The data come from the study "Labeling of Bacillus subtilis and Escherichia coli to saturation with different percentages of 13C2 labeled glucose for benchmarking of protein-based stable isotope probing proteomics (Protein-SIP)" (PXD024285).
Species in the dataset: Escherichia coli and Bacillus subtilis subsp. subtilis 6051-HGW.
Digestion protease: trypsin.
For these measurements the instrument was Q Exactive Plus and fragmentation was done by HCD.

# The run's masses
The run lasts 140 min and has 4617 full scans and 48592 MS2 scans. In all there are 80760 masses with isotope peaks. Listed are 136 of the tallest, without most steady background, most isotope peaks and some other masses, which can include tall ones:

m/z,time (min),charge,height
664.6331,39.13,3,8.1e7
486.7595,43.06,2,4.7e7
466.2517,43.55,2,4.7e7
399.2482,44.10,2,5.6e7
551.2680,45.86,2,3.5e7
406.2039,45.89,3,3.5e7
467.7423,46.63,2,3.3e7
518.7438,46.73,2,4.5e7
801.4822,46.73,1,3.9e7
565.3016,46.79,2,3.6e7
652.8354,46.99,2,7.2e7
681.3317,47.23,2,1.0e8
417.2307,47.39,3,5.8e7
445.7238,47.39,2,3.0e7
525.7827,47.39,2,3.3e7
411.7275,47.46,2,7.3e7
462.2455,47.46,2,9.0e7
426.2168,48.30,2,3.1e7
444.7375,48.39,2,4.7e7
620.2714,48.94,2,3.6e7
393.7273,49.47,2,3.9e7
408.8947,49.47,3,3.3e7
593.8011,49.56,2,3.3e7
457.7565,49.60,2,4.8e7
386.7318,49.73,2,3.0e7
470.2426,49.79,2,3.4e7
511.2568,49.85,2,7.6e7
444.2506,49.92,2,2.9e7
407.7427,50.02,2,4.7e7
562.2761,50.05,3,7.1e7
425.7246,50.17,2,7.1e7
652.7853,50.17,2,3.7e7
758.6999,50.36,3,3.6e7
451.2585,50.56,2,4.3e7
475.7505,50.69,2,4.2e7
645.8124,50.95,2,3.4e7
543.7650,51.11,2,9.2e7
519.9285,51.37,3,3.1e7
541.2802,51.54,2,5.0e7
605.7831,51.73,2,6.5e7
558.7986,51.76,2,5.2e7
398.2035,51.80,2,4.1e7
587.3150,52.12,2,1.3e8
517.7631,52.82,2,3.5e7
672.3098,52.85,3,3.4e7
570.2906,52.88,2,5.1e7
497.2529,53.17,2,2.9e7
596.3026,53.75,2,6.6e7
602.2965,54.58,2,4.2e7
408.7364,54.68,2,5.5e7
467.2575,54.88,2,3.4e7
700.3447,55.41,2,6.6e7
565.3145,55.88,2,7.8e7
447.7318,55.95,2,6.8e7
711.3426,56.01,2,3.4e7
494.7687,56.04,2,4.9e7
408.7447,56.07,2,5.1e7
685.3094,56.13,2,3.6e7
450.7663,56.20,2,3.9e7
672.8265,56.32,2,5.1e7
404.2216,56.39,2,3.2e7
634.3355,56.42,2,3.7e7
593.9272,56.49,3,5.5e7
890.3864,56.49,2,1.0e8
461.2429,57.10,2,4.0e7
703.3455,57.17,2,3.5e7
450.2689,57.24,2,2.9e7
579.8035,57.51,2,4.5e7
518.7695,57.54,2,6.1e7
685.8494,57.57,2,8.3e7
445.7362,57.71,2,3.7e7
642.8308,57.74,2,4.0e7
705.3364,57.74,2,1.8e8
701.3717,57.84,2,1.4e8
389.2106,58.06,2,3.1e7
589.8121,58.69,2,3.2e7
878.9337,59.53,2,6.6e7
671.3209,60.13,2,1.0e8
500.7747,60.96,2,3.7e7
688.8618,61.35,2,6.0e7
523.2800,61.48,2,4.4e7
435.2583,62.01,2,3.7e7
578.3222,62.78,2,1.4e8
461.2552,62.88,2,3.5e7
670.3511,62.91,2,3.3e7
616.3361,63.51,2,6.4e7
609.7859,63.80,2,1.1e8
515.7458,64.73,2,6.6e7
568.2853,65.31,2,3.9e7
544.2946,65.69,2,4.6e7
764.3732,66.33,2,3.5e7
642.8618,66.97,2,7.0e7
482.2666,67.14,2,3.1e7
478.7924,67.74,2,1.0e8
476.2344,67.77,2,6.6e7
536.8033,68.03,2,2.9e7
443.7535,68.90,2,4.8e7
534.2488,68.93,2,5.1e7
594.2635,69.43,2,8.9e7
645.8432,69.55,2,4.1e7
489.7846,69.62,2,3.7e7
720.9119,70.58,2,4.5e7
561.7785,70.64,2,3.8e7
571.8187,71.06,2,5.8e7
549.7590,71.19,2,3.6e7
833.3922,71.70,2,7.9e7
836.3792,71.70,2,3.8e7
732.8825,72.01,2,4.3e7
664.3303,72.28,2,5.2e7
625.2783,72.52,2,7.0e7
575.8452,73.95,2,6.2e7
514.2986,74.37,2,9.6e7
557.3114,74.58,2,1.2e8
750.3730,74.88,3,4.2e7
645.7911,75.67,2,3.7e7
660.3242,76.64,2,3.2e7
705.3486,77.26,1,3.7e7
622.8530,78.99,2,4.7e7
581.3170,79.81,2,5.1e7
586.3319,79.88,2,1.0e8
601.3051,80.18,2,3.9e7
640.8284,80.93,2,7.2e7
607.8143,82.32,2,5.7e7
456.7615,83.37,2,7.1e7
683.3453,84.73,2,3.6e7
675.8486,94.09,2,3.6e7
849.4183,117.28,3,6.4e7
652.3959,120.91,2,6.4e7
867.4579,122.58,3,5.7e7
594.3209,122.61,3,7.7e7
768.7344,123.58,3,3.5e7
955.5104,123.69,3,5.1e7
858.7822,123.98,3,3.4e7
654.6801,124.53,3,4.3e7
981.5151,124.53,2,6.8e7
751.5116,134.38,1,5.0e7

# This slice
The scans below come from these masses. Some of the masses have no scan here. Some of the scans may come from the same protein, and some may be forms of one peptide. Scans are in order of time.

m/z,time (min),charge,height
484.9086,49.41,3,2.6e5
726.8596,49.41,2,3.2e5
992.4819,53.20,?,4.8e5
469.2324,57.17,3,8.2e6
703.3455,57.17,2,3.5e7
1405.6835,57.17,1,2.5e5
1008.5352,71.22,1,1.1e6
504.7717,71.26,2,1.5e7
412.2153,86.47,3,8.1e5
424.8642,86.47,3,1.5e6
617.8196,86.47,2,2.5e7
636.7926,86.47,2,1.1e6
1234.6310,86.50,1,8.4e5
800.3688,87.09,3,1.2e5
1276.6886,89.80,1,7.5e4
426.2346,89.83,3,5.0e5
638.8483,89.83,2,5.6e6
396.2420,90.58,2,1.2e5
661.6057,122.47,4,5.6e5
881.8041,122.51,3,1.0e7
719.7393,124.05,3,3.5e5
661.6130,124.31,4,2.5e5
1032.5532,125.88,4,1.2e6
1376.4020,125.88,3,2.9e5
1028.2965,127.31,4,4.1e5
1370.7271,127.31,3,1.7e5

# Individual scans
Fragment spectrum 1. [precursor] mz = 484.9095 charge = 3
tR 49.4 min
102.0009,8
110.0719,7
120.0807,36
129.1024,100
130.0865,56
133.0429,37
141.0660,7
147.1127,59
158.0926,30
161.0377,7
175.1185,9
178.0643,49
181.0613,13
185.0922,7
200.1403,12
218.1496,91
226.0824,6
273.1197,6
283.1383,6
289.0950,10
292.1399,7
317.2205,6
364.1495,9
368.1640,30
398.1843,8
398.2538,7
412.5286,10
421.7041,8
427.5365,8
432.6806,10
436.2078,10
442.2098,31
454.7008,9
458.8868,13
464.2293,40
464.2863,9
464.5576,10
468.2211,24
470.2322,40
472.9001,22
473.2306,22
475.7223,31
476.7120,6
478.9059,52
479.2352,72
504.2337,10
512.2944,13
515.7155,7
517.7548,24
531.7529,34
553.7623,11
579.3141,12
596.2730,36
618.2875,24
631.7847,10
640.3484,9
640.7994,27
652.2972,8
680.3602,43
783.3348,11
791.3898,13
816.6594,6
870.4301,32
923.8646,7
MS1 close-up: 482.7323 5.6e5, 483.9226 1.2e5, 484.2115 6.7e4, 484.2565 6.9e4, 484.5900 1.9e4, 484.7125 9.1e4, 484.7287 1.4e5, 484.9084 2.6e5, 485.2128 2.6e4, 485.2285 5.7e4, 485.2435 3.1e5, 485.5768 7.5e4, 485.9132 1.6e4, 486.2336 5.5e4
Matches:
- RIQNAGTEVVEAK and a calcium ion in place of two protons (+37.947 Da), position not fixed by the fragments	probable, 90%
From: Malate dehydrogenase (mdh, P61891)
Assigned peaks: 147.1127 = y_1 +K | 218.1496 = y_2 +A | 398.2538 = b_3 +RIQ | 512.2944 = b_4 +N | 640.3484 = b_6 +AG | 454.7008 = b_8(2+) +TE(ca) | 504.2337 = b_9(2+) +V | 553.7623 = b_10(2+) +V | 618.2875 = b_11(2+) +E | 129.1024 = y_1-H2O | 130.0865 = y_1-NH3 | 200.1403 = y_2-H2O | 398.1843 = y_7-H2O(2+) | 478.9059 = prec-H2O(3+) | 479.2352 = prec-NH3(3+)

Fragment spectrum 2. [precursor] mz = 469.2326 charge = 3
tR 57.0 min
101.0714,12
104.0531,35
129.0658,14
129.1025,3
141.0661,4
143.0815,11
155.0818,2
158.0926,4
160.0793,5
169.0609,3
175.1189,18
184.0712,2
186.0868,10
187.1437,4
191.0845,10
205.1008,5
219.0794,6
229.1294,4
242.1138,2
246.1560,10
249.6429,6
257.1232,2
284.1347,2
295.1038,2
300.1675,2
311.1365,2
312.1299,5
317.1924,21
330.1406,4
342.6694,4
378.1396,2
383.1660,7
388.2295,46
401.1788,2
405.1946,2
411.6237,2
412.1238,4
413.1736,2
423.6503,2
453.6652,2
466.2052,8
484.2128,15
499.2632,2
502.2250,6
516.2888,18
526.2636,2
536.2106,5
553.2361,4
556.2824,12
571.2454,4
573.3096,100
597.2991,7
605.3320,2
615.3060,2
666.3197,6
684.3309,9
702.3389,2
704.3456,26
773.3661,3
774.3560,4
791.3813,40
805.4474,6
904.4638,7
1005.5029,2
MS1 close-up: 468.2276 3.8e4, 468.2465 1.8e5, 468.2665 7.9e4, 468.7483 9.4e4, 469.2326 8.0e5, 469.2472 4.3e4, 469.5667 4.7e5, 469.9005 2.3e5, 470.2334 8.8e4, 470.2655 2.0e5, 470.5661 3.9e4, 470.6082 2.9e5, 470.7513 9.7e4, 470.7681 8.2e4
Matches:
- AGGGSATLSMGQAAAR	secure, 99%
From: Malate dehydrogenase (mdh, P61891)
Assigned peaks: 175.1189 = y_1 +R | 246.1560 = y_2 +A | 317.1924 = y_3 +A | 388.2295 = y_4 +A | 516.2888 = y_5 +Q | 573.3096 = y_6 +G | 704.3456 = y_7 +M | 791.3813 = y_8 +S | 904.4638 = y_9 +L | 1005.5029 = y_10 +T | 129.0658 = b_2 +AG | 186.0868 = b_3 +G | 330.1406 = b_5 +GS | 401.1788 = b_6 +A | 502.2250 = b_7 +T | 615.3060 = b_8 +L | 702.3389 = b_9 +S | 229.1294 = y_2-NH3 | 300.1675 = y_3-NH3 | 499.2632 = y_5-NH3 | 556.2824 = y_6-NH3 | 773.3661 = y_8-H2O | 774.3560 = y_8-NH3 | 312.1299 = b_5-H2O | 383.1660 = b_6-H2O | 484.2128 = b_7-H2O | 597.2991 = b_8-H2O | 684.3309 = b_9-H2O | 101.0714 = a_2 | 158.0926 = a_3 | 143.0815 = internal AA | 191.0845 = internal SM-CO | 219.0794 = internal SM | 257.1232 = internal GQA | 104.0531 = Imm-M

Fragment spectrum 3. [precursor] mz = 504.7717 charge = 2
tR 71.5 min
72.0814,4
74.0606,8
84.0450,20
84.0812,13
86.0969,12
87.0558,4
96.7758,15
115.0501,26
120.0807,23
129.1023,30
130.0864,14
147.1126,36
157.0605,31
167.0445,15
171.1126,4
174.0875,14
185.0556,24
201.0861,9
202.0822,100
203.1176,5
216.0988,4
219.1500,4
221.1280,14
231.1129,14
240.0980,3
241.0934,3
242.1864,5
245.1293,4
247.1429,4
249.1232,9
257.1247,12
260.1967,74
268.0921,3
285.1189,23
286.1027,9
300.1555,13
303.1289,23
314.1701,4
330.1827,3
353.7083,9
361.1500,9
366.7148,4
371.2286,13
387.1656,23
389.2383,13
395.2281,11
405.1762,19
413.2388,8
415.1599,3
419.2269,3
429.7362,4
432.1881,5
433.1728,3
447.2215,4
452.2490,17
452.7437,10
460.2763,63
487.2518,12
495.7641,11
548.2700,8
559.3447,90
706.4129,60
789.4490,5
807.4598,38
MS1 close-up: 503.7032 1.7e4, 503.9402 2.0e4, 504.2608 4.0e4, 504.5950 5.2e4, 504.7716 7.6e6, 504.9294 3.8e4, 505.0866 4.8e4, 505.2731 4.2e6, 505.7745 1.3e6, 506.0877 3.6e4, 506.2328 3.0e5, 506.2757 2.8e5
Matches:
- SNTFVAELK	secure, 99%
From: Malate dehydrogenase (mdh, P61891)
Assigned peaks: 147.1126 = y_1 +K | 260.1967 = y_2 +L | 389.2383 = y_3 +E | 460.2763 = y_4 +A | 559.3447 = y_5 +V | 706.4129 = y_6 +F | 353.7083 = y_6(2+) | 807.4598 = y_7 +T | 202.0822 = b_2 +SN | 303.1289 = b_3 +T | 129.1023 = y_1-H2O | 130.0864 = y_1-NH3 | 242.1864 = y_2-H2O | 371.2286 = y_3-H2O | 789.4490 = y_7-H2O | 395.2281 = y_7-H2O(2+) | 452.2490 = y_8-H2O(2+) | 452.7437 = y_8-NH3(2+) | 185.0556 = b_2-NH3 | 285.1189 = b_3-H2O | 286.1027 = b_3-NH3 | 432.1881 = b_4-H2O | 433.1728 = b_4-NH3 | 174.0875 = a_2 | 495.7641 = prec-H2O(2+) | 171.1126 = internal VA | 201.0861 = internal AE | 216.0988 = internal NT | 219.1500 = internal FV-CO | 221.1280 = internal TF-CO | 231.1129 = internal TF-H2O | 247.1429 = internal FV | 249.1232 = internal TF | 300.1555 = internal VAE | 314.1701 = internal AEL | 413.2388 = internal VAEL | 419.2269 = internal TFVA | 447.2215 = internal FVAE | 72.0814 = Imm-V | 74.0606 = Imm-T | 84.0450 = Imm-E-H2O | 84.0812 = Imm-K-NH3 | 86.0969 = Imm-L/I | 87.0558 = Imm-N | 120.0807 = Imm-F

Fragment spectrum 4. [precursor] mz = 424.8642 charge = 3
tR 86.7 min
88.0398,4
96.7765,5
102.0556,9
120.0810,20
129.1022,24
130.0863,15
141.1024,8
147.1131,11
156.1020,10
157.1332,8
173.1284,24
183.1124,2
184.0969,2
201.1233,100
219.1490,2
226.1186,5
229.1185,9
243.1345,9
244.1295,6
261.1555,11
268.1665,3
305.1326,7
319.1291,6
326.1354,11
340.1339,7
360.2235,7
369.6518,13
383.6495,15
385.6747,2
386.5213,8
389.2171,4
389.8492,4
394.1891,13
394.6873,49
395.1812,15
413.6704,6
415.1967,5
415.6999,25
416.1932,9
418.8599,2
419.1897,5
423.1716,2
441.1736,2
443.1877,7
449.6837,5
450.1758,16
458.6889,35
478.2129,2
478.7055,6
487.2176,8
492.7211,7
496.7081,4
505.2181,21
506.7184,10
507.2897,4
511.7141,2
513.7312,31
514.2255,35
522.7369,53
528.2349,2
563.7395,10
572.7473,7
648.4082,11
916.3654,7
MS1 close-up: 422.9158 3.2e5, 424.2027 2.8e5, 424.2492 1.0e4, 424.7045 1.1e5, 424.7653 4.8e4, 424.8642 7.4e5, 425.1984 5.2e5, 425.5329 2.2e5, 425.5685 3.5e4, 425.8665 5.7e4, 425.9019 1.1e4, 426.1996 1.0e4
Matches:
- DIALGEEFVNK, carrying a calcium ion in place of two protons (+37.947 Da) at an undetermined site	probable, 90%
From: Malate dehydrogenase (mdh, P61891)
Assigned peaks: 147.1131 = y_1 +K | 261.1555 = y_2 +N | 360.2235 = y_3 +V | 507.2897 = y_4 +F | 487.2176 = y_8(2+) | 522.7369 = y_9(2+) +A | 386.5213 = y_10(3+) +I | 229.1185 = b_2 +DI | 129.1022 = y_1-H2O | 130.0863 = y_1-NH3 | 244.1295 = y_2-NH3 | 478.2129 = y_8-H2O(2+) | 478.7055 = y_8-NH3(2+) | 513.7312 = y_9-H2O(2+) | 514.2255 = y_9-NH3(2+) | 88.0398 = a_1 | 201.1233 = a_2 | 418.8599 = prec-H2O(3+) | 419.1897 = prec-NH3(3+) | 102.0556 = Imm-E | 120.0810 = Imm-F

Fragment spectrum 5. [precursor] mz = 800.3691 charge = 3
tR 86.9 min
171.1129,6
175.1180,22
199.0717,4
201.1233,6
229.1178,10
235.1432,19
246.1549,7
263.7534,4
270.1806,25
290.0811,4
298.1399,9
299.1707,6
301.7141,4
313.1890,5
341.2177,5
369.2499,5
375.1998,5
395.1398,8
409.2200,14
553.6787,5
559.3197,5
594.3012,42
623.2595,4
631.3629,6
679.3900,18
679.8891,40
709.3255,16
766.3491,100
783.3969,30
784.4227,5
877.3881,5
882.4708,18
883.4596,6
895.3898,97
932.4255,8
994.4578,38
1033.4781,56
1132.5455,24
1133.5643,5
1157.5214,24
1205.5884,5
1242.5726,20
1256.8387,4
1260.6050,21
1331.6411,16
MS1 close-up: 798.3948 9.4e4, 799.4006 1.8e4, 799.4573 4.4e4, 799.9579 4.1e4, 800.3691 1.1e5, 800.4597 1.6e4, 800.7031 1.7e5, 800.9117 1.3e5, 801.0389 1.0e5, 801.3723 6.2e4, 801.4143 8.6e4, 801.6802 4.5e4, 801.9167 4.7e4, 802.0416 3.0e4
Matches:
- ALQGEQGVVEC(cam)AYVEGDGQYAR	secure, 99%
From: Malate dehydrogenase (mdh, P61891)
Assigned peaks: 175.1180 = y_1 +R | 246.1549 = y_2 +A | 409.2200 = y_3 +Y | 594.3012 = y_5 +GQ | 709.3255 = y_6 +D | 766.3491 = y_7 +G | 895.3898 = y_8 +E | 994.4578 = y_9 +V | 1157.5214 = y_10 +Y | 313.1890 = b_3 +ALQ | 783.3969 = b_8 | 882.4708 = b_9 +V | 1242.5726 = b_12 +EC(cam)A | 877.3881 = y_8-H2O | 201.1233 = internal VE-CO | 229.1178 = internal VE | 290.0811 = internal EC(cam) | 299.1707 = internal LQG | 395.1398 = internal C(cam)AY

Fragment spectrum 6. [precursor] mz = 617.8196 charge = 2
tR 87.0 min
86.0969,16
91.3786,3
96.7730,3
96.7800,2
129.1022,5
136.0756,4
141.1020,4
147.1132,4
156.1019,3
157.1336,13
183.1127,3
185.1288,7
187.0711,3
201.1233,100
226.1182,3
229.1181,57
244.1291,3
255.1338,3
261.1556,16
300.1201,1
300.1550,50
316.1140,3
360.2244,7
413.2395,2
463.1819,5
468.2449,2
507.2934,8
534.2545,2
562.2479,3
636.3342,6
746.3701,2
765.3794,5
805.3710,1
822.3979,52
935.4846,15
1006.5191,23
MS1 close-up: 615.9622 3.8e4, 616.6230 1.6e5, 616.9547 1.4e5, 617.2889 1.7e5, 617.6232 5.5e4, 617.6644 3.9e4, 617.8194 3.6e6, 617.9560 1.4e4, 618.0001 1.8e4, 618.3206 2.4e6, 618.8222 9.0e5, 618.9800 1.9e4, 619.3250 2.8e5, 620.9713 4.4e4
Against scan 4, the neutral mass is about 37.95 Da lighter. The peaks in common include that scan's b_2, y_1, y_2, y_3 and y_4. Moved by the same mass, divided by the ion's charge: scan 4's y_8(2+) to 468.2449.
Matches:
- DIALGEEFVNK	secure, 99%
From: Malate dehydrogenase (mdh, P61891)
Assigned peaks: 147.1132 = y_1 +K | 261.1556 = y_2 +N | 360.2244 = y_3 +V | 507.2934 = y_4 +F | 636.3342 = y_5 +E | 765.3794 = y_6 +E | 822.3979 = y_7 +G | 935.4846 = y_8 +L | 468.2449 = y_8(2+) | 1006.5191 = y_9 +A | 229.1181 = b_2 +DI | 300.1550 = b_3 +A | 413.2395 = b_4 +L | 129.1022 = y_1-H2O | 244.1291 = y_2-NH3 | 805.3710 = y_7-NH3 | 201.1233 = a_2 | 157.1336 = internal IA-CO | 185.1288 = internal IA | 187.0711 = internal GE | 316.1140 = internal GEE | 463.1819 = internal GEEF | 86.0969 = Imm-L/I

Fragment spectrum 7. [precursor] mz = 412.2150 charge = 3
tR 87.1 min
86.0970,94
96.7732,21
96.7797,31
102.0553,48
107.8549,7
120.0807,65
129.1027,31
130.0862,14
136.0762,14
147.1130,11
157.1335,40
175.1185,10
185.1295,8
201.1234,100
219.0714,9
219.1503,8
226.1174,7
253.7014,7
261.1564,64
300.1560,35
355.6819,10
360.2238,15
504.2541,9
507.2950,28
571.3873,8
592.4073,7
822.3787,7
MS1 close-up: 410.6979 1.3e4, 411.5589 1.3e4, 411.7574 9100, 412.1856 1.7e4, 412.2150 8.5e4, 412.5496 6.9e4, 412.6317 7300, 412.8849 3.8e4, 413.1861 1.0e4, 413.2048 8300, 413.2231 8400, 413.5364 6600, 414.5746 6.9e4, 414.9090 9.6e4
Same neutral mass as scan 6, in a different charge state and at about the same time. The peaks in common include scan 6's b_3, y_1, y_2, y_3 and y_4.
Matches:
- DIALGEEFVNK	secure, 99%
From: Malate dehydrogenase (mdh, P61891)
Assigned peaks: 147.1130 = y_1 +K | 261.1564 = y_2 +N | 360.2238 = y_3 +V | 507.2950 = y_4 +F | 300.1560 = b_3 +DIA | 129.1027 = y_1-H2O | 130.0862 = y_1-NH3 | 201.1234 = a_2 | 157.1335 = internal IA-CO | 185.1295 = internal IA | 86.0970 = Imm-L/I | 102.0553 = Imm-E | 120.0807 = Imm-F

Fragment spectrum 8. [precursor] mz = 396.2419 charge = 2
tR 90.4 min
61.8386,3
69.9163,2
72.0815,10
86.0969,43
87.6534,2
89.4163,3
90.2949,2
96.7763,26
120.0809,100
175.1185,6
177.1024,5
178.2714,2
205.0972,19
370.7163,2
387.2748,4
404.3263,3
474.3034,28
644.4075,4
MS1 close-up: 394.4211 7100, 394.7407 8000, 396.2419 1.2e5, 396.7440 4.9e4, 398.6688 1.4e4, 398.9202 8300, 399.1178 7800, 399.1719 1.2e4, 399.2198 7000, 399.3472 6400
Matches:
- FGLSLVR	secure, 99%
From: Malate dehydrogenase (mdh, P61891)
Assigned peaks: 175.1185 = y_1 +R | 387.2748 = y_3 +LV | 474.3034 = y_4 +S | 644.4075 = y_6 +GL | 205.0972 = b_2 +FG | 177.1024 = a_2 | 72.0815 = Imm-V | 86.0969 = Imm-L/I | 120.0809 = Imm-F

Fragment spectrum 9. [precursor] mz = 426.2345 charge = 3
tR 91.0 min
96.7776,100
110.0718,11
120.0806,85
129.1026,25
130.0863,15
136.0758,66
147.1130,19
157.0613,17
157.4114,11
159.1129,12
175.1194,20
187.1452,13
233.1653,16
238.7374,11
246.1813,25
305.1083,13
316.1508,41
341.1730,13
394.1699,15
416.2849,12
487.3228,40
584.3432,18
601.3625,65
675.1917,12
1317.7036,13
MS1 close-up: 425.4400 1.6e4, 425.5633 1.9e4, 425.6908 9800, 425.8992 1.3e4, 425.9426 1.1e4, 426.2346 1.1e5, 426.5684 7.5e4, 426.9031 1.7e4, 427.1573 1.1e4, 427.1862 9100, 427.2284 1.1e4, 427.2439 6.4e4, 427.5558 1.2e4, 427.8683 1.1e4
Matches:
- SDLFNVNAGIVK	secure, 99%
From: Malate dehydrogenase (mdh, P61891)
Assigned peaks: 147.1130 = y_1 +K | 246.1813 = y_2 +V | 416.2849 = y_4 +GI | 487.3228 = y_5 +A | 601.3625 = y_6 +N | 316.1508 = b_3 +SDL | 129.1026 = y_1-H2O | 130.0863 = y_1-NH3 | 584.3432 = y_6-NH3 | 120.0806 = Imm-F

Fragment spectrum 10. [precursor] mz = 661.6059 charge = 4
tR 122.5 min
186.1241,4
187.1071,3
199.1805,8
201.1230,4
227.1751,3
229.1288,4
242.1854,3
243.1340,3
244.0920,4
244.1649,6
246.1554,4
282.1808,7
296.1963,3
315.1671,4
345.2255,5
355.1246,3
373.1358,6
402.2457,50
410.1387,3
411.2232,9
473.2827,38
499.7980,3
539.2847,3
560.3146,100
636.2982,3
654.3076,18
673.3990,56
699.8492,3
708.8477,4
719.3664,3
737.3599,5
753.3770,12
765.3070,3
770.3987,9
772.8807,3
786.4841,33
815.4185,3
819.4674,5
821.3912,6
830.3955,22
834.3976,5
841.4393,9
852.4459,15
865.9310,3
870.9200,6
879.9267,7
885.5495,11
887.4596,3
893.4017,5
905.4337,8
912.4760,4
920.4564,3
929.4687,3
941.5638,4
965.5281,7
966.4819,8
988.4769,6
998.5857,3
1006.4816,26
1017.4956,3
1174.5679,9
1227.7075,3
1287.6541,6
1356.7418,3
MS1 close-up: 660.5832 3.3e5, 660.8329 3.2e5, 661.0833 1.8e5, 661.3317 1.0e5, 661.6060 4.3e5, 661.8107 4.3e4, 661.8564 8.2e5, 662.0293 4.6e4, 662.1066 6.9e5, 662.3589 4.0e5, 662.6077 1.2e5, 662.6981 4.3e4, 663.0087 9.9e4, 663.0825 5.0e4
Matches:
- IKGFSGEDATPALEGADVVLISAGVAR	secure, 99%
From: Malate dehydrogenase (mdh, P61891)
Assigned peaks: 246.1554 = y_2 +AR | 345.2255 = y_3 +V | 402.2457 = y_4 +G | 473.2827 = y_5 +A | 560.3146 = y_6 +S | 673.3990 = y_7 +I | 786.4841 = y_8 +L | 885.5495 = y_9 +V | 1227.7075 = y_13 | 1356.7418 = y_14 +E | 819.4674 = y_17(2+) +PAL | 242.1854 = b_2 +IK | 719.3664 = b_7 | 834.3976 = b_8 +D | 905.4337 = b_9 +A | 1006.4816 = b_10 +T | 1174.5679 = b_12 +PA | 1287.6541 = b_13 +L | 708.8477 = b_14(2+) +E | 737.3599 = b_15(2+) +G | 772.8807 = b_16(2+) +A | 830.3955 = b_17(2+) +D | 879.9267 = b_18(2+) +V | 929.4687 = b_19(2+) +V | 229.1288 = y_2-NH3 | 282.1808 = b_3-NH3 | 988.4769 = b_10-H2O | 699.8492 = b_14-H2O(2+) | 821.3912 = b_17-H2O(2+) | 870.9200 = b_18-H2O(2+) | 920.4564 = b_19-H2O(2+) | 186.1241 = internal KG | 199.1805 = internal LI-CO | 201.1230 = internal IS | 227.1751 = internal LI | 243.1340 = internal LE | 244.0920 = internal GAD | 315.1671 = internal SAGV | 373.1358 = internal GEDA | 411.2232 = internal PALE | 539.2847 = internal PALEGA

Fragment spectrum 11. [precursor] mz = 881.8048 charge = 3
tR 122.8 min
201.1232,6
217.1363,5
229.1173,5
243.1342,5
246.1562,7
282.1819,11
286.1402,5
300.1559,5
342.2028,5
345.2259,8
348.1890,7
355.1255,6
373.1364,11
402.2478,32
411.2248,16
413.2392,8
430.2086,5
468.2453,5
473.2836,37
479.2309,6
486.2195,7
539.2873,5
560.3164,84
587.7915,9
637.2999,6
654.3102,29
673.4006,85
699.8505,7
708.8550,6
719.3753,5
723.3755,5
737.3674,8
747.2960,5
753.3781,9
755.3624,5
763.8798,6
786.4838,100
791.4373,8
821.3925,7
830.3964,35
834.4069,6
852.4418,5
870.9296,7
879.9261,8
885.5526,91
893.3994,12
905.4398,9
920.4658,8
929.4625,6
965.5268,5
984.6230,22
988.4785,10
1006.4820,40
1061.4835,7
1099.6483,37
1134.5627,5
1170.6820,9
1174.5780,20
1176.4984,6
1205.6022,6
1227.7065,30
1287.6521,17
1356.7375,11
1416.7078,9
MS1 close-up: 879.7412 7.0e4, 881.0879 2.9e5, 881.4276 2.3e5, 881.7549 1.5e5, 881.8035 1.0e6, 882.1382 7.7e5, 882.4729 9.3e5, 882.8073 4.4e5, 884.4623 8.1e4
The same neutral mass as scan 10, at another charge and at about the same time. The peaks in common include that scan's y_4, y_5, y_6, y_7, y_8, y_9, y_13 and y_14.
Matches:
- IKGFSGEDATPALEGADVVLISAGVAR	secure, 99%
From: Malate dehydrogenase (mdh, P61891)
Assigned peaks: 246.1562 = y_2 +AR | 345.2259 = y_3 +V | 402.2478 = y_4 +G | 473.2836 = y_5 +A | 560.3164 = y_6 +S | 673.4006 = y_7 +I | 786.4838 = y_8 +L | 885.5526 = y_9 +V | 984.6230 = y_10 +V | 1099.6483 = y_11 +D | 1170.6820 = y_12 +A | 1227.7065 = y_13 +G | 1356.7375 = y_14 +E | 719.3753 = b_7 | 834.4069 = b_8 +D | 905.4398 = b_9 +A | 1006.4820 = b_10 +T | 1174.5780 = b_12 +PA | 587.7915 = b_12(2+) | 1287.6521 = b_13 +L | 1416.7078 = b_14 +E | 708.8550 = b_14(2+) | 737.3674 = b_15(2+) +G | 830.3964 = b_17(2+) +AD | 879.9261 = b_18(2+) +V | 929.4625 = b_19(2+) +V | 282.1819 = b_3-NH3 | 988.4785 = b_10-H2O | 699.8505 = b_14-H2O(2+) | 763.8798 = b_16-H2O(2+) | 821.3925 = b_17-H2O(2+) | 870.9296 = b_18-H2O(2+) | 920.4658 = b_19-H2O(2+) | 201.1232 = internal IS | 243.1342 = internal LE | 286.1402 = internal ADV | 300.1559 = internal LEG | 373.1364 = internal GEDA | 411.2248 = internal PALE | 468.2453 = internal PALEG | 539.2873 = internal PALEGA

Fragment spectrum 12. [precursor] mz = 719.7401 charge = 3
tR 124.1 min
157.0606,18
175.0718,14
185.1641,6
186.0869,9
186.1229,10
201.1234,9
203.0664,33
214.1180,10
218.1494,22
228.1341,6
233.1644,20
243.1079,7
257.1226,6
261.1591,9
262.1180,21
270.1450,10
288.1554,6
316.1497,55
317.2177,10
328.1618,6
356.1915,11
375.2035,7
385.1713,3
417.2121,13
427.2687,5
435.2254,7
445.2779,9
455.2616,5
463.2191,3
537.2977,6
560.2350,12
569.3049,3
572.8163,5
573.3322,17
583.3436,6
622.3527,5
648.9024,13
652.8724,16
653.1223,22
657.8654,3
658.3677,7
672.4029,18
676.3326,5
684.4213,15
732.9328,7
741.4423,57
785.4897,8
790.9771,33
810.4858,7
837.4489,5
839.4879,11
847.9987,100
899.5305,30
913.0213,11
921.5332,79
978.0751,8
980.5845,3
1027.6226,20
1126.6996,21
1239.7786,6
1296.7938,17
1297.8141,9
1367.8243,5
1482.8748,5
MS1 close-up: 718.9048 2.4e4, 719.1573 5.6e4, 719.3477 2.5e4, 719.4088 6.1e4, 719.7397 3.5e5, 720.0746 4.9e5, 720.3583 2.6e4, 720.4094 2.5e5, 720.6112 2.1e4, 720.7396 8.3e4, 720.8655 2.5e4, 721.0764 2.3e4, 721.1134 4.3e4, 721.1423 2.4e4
Relative to scan 9, the neutral mass is about 880.52 Da heavier. Recurring here: scan 9's b_3. Shifted by that mass: that scan's y_1 to 1027.6226 (y_9 here), y_2 to 1126.6996 (y_10 here), y_4 to 1296.7938 (y_12 here), y_5 to 1367.8243 (y_13 here).
Matches:
- SDLFNVNAGIVKNLVQQVAK	secure, 99%
From: Malate dehydrogenase (mdh, P61891)
Assigned peaks: 218.1494 = y_2 +AK | 317.2177 = y_3 +V | 445.2779 = y_4 +Q | 573.3322 = y_5 +Q | 672.4029 = y_6 +V | 785.4897 = y_7 +L | 899.5305 = y_8 +N | 1027.6226 = y_9 +K | 1126.6996 = y_10 +V | 1239.7786 = y_11 +I | 1296.7938 = y_12 +G | 648.9024 = y_12(2+) | 1367.8243 = y_13 +A | 684.4213 = y_13(2+) | 741.4423 = y_14(2+) +N | 790.9771 = y_15(2+) +V | 847.9987 = y_16(2+) +N | 921.5332 = y_17(2+) +F | 978.0751 = y_18(2+) +L | 203.0664 = b_2 +SD | 316.1497 = b_3 +L | 463.2191 = b_4 +F | 676.3326 = b_6 +NV | 201.1234 = y_2-NH3 | 427.2687 = y_4-H2O | 732.9328 = y_14-NH3(2+) | 839.4879 = y_16-NH3(2+) | 913.0213 = y_17-NH3(2+) | 560.2350 = b_5-NH3 | 175.0718 = a_2 | 288.1554 = a_3 | 435.2254 = a_4 | 186.0869 = internal NA | 186.1229 = internal NV-CO | 214.1180 = internal NV | 228.1341 = internal NL | 233.1644 = internal LF-CO | 243.1079 = internal NAG | 257.1226 = internal QQ | 261.1591 = internal LF | 262.1180 = internal FN | 328.1618 = internal NVN | 356.1915 = internal VQQ | 375.2035 = internal LFN | 455.2616 = internal NLVQ

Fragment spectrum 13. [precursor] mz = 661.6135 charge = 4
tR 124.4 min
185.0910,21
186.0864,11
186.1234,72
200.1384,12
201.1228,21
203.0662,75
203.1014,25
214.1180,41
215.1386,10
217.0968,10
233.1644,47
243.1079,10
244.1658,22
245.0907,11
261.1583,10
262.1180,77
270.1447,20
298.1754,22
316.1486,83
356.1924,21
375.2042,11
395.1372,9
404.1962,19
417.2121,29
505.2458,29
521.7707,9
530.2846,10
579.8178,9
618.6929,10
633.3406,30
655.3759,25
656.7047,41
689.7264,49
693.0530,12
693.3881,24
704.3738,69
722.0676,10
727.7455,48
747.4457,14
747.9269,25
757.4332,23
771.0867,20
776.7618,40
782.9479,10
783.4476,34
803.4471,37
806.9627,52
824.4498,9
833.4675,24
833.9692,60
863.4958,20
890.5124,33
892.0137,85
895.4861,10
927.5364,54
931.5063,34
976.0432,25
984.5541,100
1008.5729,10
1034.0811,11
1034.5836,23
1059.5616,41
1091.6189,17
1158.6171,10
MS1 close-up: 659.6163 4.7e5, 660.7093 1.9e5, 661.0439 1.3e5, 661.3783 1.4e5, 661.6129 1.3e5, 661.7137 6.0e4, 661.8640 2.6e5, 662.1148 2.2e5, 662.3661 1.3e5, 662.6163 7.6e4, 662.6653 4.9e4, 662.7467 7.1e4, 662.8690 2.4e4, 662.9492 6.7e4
Relative to scan 12, this peptide measures about 486.23 Da heavier. Shared peaks include that scan's b_2 and b_3. Shifted by that mass: that scan's y_2 to 704.3738 (y_6 here), y_3 to 803.4471 (y_7 here), y_4 to 931.5063 (y_8 here), y_5 to 1059.5616 (y_9 here), y_6 to 1158.6171 (y_10 here).
Matches:
- SDLFNVNAGIVKNLVQQVAKTC(cam)PK	secure, 99%
From: Malate dehydrogenase (mdh, P61891)
Assigned peaks: 244.1658 = y_2 +PK | 404.1962 = y_3 +C(cam) | 505.2458 = y_4 +T | 633.3406 = y_5 +K | 704.3738 = y_6 +A | 803.4471 = y_7 +V | 931.5063 = y_8 +Q | 1059.5616 = y_9 +Q | 530.2846 = y_9(2+) | 1158.6171 = y_10 +V | 579.8178 = y_10(2+) | 693.3881 = y_12(2+) +NL | 757.4332 = y_13(2+) +K | 806.9627 = y_14(2+) +V | 863.4958 = y_15(2+) +I | 892.0137 = y_16(2+) +G | 927.5364 = y_17(2+) +A | 618.6929 = y_17(3+) | 984.5541 = y_18(2+) +N | 656.7047 = y_18(3+) | 1034.0811 = y_19(2+) +V | 689.7264 = y_19(3+) | 727.7455 = y_20(3+) +N | 776.7618 = y_21(3+) +F | 203.0662 = b_2 +SD | 316.1486 = b_3 +L | 521.7707 = y_9-NH3(2+) | 976.0432 = y_18-NH3(2+) | 186.0864 = internal NA | 186.1234 = internal NV-CO | 200.1384 = internal AK | 214.1180 = internal NV | 233.1644 = internal LF-CO | 243.1079 = internal NAG | 261.1583 = internal LF | 262.1180 = internal FN | 356.1924 = internal VQQ | 375.2042 = internal LFN | 1034.5836 = y_19(2+) 13C

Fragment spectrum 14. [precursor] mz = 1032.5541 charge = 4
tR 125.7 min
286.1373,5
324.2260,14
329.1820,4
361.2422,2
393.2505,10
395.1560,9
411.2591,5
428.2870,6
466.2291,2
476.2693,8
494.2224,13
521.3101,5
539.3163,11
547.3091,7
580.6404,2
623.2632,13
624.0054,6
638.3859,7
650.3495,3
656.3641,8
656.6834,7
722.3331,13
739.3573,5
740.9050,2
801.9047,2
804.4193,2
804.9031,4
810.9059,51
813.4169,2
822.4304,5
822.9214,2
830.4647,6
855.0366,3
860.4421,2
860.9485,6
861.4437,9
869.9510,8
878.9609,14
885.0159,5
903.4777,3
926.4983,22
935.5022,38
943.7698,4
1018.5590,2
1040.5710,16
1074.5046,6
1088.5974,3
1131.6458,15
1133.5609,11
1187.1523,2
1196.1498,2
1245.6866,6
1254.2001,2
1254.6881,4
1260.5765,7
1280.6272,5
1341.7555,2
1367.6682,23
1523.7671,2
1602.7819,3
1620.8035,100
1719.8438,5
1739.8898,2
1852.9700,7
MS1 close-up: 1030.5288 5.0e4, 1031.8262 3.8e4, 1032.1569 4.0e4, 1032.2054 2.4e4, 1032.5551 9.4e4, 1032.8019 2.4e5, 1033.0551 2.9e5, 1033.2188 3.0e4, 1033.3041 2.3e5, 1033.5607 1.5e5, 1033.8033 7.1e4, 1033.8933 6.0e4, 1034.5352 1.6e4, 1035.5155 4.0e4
Matches:
- QPGEVEVPVIGGHSGVTILPLLSQVPGVSFTEQEVADLTK	probable, 90%
From: Malate dehydrogenase (mdh, P61891)
Assigned peaks: 361.2422 = y_3 +LTK | 476.2693 = y_4 +D | 547.3091 = y_5 +A | 903.4777 = y_8 +QEV | 1133.5609 = y_10 +TE | 1280.6272 = y_11 +F | 1367.6682 = y_12 +S | 1523.7671 = y_14 +GV | 1620.8035 = y_15 +P | 810.9059 = y_15(2+) | 860.4421 = y_16(2+) +V | 739.3573 = b_7 | 822.4304 = b_17(2+) | 878.9609 = b_18(2+) +I | 935.5022 = b_19(2+) +L | 1040.5710 = b_21(2+) +PL | 1254.2001 = b_25(2+) | 1602.7819 = y_15-H2O | 801.9047 = y_15-H2O(2+) | 395.1560 = b_4-NH3 | 494.2224 = b_5-NH3 | 623.2632 = b_6-NH3 | 722.3331 = b_7-NH3 | 813.4169 = b_17-H2O(2+) | 1739.8898 = b_18-NH3 | 869.9510 = b_18-H2O(2+) | 1852.9700 = b_19-NH3 | 926.4983 = b_19-H2O(2+) | 1088.5974 = b_22-NH3(2+) | 1196.1498 = b_24-NH3(2+) | 1245.6866 = b_25-NH3(2+) | 286.1373 = internal GEV | 324.2260 = internal ILP | 329.1820 = internal LSQ | 411.2591 = internal PLLS | 539.3163 = internal PLLSQ | 638.3859 = internal PLLSQV

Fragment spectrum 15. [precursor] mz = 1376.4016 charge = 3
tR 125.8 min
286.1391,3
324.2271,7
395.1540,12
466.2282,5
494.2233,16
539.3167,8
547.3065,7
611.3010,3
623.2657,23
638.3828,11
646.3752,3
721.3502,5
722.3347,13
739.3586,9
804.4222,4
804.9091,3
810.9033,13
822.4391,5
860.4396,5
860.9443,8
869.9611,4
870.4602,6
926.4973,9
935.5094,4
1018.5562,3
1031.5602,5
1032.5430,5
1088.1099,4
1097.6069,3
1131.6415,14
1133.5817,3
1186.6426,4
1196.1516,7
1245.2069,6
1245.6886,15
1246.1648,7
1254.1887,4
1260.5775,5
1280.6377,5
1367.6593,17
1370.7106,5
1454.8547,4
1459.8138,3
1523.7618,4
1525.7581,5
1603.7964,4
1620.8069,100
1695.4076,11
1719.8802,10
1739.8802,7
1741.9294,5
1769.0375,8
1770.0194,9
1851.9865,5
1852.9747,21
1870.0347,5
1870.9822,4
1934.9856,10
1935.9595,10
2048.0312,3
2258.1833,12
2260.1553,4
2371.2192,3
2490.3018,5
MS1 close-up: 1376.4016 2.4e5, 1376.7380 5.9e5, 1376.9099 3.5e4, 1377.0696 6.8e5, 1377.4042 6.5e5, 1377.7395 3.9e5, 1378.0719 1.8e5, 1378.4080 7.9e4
The same neutral mass as scan 14, at another charge and at about the same time. Shared peaks include scan 14's y_5, y_10, y_11, y_12, y_14, y_15, y_15(2+) and y_16(2+).
Matches:
- QPGEVEVPVIGGHSGVTILPLLSQVPGVSFTEQEVADLTK	probable, 90%
From: Malate dehydrogenase (mdh, P61891)
Assigned peaks: 547.3065 = y_5 | 646.3752 = y_6 +V | 1133.5817 = y_10 | 1280.6377 = y_11 +F | 1367.6593 = y_12 +S | 1523.7618 = y_14 +GV | 1620.8069 = y_15 +P | 810.9033 = y_15(2+) | 1719.8802 = y_16 +V | 860.4396 = y_16(2+) | 1934.9856 = y_18 +SQ | 2048.0312 = y_19 +L | 2258.1833 = y_21 +PL | 739.3586 = b_7 | 822.4391 = b_17(2+) | 1870.0347 = b_19 +IL | 935.5094 = b_19(2+) | 1254.1887 = b_25(2+) | 1603.7964 = y_15-NH3 | 395.1540 = b_4-NH3 | 494.2233 = b_5-NH3 | 623.2657 = b_6-NH3 | 721.3502 = b_7-H2O | 722.3347 = b_7-NH3 | 1031.5602 = b_10-NH3 | 1525.7581 = b_16-NH3 | 1739.8802 = b_18-NH3 | 869.9611 = b_18-H2O(2+) | 870.4602 = b_18-NH3(2+) | 1851.9865 = b_19-H2O | 1852.9747 = b_19-NH3 | 926.4973 = b_19-H2O(2+) | 1088.1099 = b_22-H2O(2+) | 1131.6415 = b_23-H2O(2+) | 1196.1516 = b_24-NH3(2+) | 1245.2069 = b_25-H2O(2+) | 1245.6886 = b_25-NH3(2+) | 1370.7106 = prec-NH3(3+) | 286.1391 = internal GEV | 324.2271 = internal ILP | 539.3167 = internal PLLSQ | 611.3010 = internal PGEVEV | 638.3828 = internal PLLSQV | 860.9443 = y_16(2+) 13C

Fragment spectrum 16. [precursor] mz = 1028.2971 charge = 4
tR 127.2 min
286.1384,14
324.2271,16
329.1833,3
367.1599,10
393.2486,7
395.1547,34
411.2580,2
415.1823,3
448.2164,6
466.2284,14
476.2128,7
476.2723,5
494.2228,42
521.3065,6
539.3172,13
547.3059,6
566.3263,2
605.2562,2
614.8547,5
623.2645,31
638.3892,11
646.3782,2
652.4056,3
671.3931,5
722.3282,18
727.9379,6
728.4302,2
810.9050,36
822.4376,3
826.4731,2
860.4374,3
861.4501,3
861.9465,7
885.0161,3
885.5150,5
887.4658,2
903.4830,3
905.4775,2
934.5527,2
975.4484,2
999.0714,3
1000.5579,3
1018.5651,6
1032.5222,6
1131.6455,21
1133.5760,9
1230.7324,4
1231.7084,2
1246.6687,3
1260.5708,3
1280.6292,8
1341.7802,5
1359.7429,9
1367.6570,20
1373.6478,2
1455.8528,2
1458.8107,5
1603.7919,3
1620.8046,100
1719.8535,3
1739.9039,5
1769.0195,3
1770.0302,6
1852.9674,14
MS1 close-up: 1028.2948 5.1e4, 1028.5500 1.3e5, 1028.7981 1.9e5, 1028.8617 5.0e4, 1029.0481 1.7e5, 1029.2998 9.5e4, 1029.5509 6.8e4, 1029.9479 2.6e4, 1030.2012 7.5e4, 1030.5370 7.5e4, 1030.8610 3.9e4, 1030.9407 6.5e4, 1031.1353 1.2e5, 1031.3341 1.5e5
Against scan 15, the neutral mass is about 17.02 Da lighter. The peaks in common include that scan's y_6, y_10, y_11, y_12, y_15, y_15(2+), y_16 and y_16(2+). Shifted by that mass: scan 15's b_7 to 722.3282.
Matches:
- (pyro)-QPGEVEVPVIGGHSGVTILPLLSQVPGVSFTEQEVADLTK	probable, 90%
From: Malate dehydrogenase (mdh, P61891)
Assigned peaks: 476.2723 = y_4 | 547.3059 = y_5 +A | 646.3782 = y_6 +V | 903.4830 = y_8 +QE | 1032.5222 = y_9 +E | 1133.5760 = y_10 +T | 1280.6292 = y_11 +F | 1367.6570 = y_12 +S | 1620.8046 = y_15 +PGV | 810.9050 = y_15(2+) | 1719.8535 = y_16 +V | 860.4374 = y_16(2+) | 395.1547 = b_4 | 494.2228 = b_5 +V | 623.2645 = b_6 +E | 722.3282 = b_7 +V | 1739.9039 = b_18 | 1852.9674 = b_19 +L | 1603.7919 = y_15-NH3 | 476.2128 = b_5-H2O | 605.2562 = b_6-H2O | 861.4501 = b_18-H2O(2+) | 861.9465 = b_18-NH3(2+) | 367.1599 = a_4 | 466.2284 = a_5 | 286.1384 = internal GEV | 324.2271 = internal ILP | 329.1833 = internal LSQ | 411.2580 = internal PLLS | 415.1823 = internal GEVE | 539.3172 = internal PLLSQ | 638.3892 = internal PLLSQV

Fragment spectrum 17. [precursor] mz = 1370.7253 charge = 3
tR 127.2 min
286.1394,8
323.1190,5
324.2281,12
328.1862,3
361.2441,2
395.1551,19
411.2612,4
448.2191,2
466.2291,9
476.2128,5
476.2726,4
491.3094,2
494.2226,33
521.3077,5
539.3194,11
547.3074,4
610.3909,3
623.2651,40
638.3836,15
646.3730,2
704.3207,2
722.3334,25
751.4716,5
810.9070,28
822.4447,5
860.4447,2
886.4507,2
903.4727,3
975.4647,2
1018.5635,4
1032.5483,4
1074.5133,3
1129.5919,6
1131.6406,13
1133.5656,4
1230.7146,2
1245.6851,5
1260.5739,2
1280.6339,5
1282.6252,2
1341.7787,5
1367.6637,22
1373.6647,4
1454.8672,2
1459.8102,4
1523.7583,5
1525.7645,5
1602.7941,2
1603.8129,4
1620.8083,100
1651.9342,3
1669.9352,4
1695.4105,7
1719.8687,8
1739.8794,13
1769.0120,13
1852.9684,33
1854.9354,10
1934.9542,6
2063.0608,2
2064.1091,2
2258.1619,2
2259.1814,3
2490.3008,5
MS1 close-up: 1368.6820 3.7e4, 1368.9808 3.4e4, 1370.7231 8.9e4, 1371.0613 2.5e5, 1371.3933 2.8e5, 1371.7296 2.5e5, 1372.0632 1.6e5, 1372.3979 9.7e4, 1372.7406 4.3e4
Same neutral mass as scan 16, at another charge and at about the same time. The peaks in common include that scan's y_8, y_10, y_11, y_12, y_15, y_15(2+), y_16 and y_16(2+).
Matches:
- (pyro)-QPGEVEVPVIGGHSGVTILPLLSQVPGVSFTEQEVADLTK	secure, 99%
From: Malate dehydrogenase (mdh, P61891)
Assigned peaks: 361.2441 = y_3 +LTK | 476.2726 = y_4 +D | 547.3074 = y_5 +A | 646.3730 = y_6 +V | 903.4727 = y_8 +QE | 1133.5656 = y_10 +TE | 1280.6339 = y_11 +F | 1367.6637 = y_12 +S | 1523.7583 = y_14 +GV | 1620.8083 = y_15 +P | 810.9070 = y_15(2+) | 1719.8687 = y_16 +V | 860.4447 = y_16(2+) | 1934.9542 = y_18 +SQ | 2258.1619 = y_21 +PLL | 1129.5919 = y_21(2+) | 395.1551 = b_4 | 494.2226 = b_5 +V | 623.2651 = b_6 +E | 722.3334 = b_7 +V | 1282.6252 = b_13 | 1525.7645 = b_16 +SGV | 1739.8794 = b_18 +TI | 1852.9684 = b_19 +L | 1245.6851 = b_25(2+) | 886.4507 = y_8-NH3 | 1602.7941 = y_15-H2O | 476.2128 = b_5-H2O | 704.3207 = b_7-H2O | 466.2291 = a_5 | 286.1394 = internal GEV | 324.2281 = internal ILP | 328.1862 = internal VEV | 411.2612 = internal PLLS | 539.3194 = internal PLLSQ | 638.3836 = internal PLLSQV | 2259.1814 = y_21 13C

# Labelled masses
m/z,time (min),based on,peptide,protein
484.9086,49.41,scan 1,RIQNAGTEVVEAK with a calcium ion in place of two protons (+37.947 Da); the site is not settled,mdh
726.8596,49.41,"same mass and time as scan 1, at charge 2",RIQNAGTEVVEAK with a calcium ion in place of two protons (+37.947 Da) (unlocalised),mdh
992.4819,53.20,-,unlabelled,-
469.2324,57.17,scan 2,AGGGSATLSMGQAAAR,mdh
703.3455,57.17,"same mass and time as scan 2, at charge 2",AGGGSATLSMGQAAAR,mdh
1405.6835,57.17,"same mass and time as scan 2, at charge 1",AGGGSATLSMGQAAAR,mdh
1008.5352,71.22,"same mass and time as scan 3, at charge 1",SNTFVAELK,mdh
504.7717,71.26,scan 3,SNTFVAELK,mdh
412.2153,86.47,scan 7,DIALGEEFVNK,mdh
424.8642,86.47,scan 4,"DIALGEEFVNK and a calcium ion in place of two protons (+37.947 Da), position not fixed by the fragments",mdh
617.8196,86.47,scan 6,DIALGEEFVNK,mdh
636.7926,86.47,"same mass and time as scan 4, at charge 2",DIALGEEFVNK + a calcium ion in place of two protons (+37.947 Da) (site open),mdh
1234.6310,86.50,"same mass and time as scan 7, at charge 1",DIALGEEFVNK,mdh
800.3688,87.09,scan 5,ALQGEQGVVEC(cam)AYVEGDGQYAR,mdh
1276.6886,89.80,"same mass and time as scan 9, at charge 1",SDLFNVNAGIVK,mdh
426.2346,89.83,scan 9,SDLFNVNAGIVK,mdh
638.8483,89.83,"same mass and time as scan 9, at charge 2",SDLFNVNAGIVK,mdh
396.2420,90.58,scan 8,FGLSLVR,mdh
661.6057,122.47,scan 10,IKGFSGEDATPALEGADVVLISAGVAR,mdh
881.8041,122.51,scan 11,IKGFSGEDATPALEGADVVLISAGVAR,mdh
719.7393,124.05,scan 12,SDLFNVNAGIVKNLVQQVAK,mdh
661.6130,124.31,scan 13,SDLFNVNAGIVKNLVQQVAKTC(cam)PK,mdh
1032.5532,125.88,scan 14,QPGEVEVPVIGGHSGVTILPLLSQVPGVSFTEQEVADLTK,mdh
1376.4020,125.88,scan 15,QPGEVEVPVIGGHSGVTILPLLSQVPGVSFTEQEVADLTK,mdh
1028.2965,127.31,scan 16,(pyro)-QPGEVEVPVIGGHSGVTILPLLSQVPGVSFTEQEVADLTK,mdh
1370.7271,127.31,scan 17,(pyro)-QPGEVEVPVIGGHSGVTILPLLSQVPGVSFTEQEVADLTK,mdh

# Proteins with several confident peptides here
- Scans 1, 2, 3, 4, 5, 6, 7, 8, 9, 10, 11, 12, 13, 14, 15, 16 and 17: 11 peptides of Malate dehydrogenase (mdh, P61891). These scans cover residues 55-81, 88-111, 154-162, 165-262 and 302-312 of its 312 residues.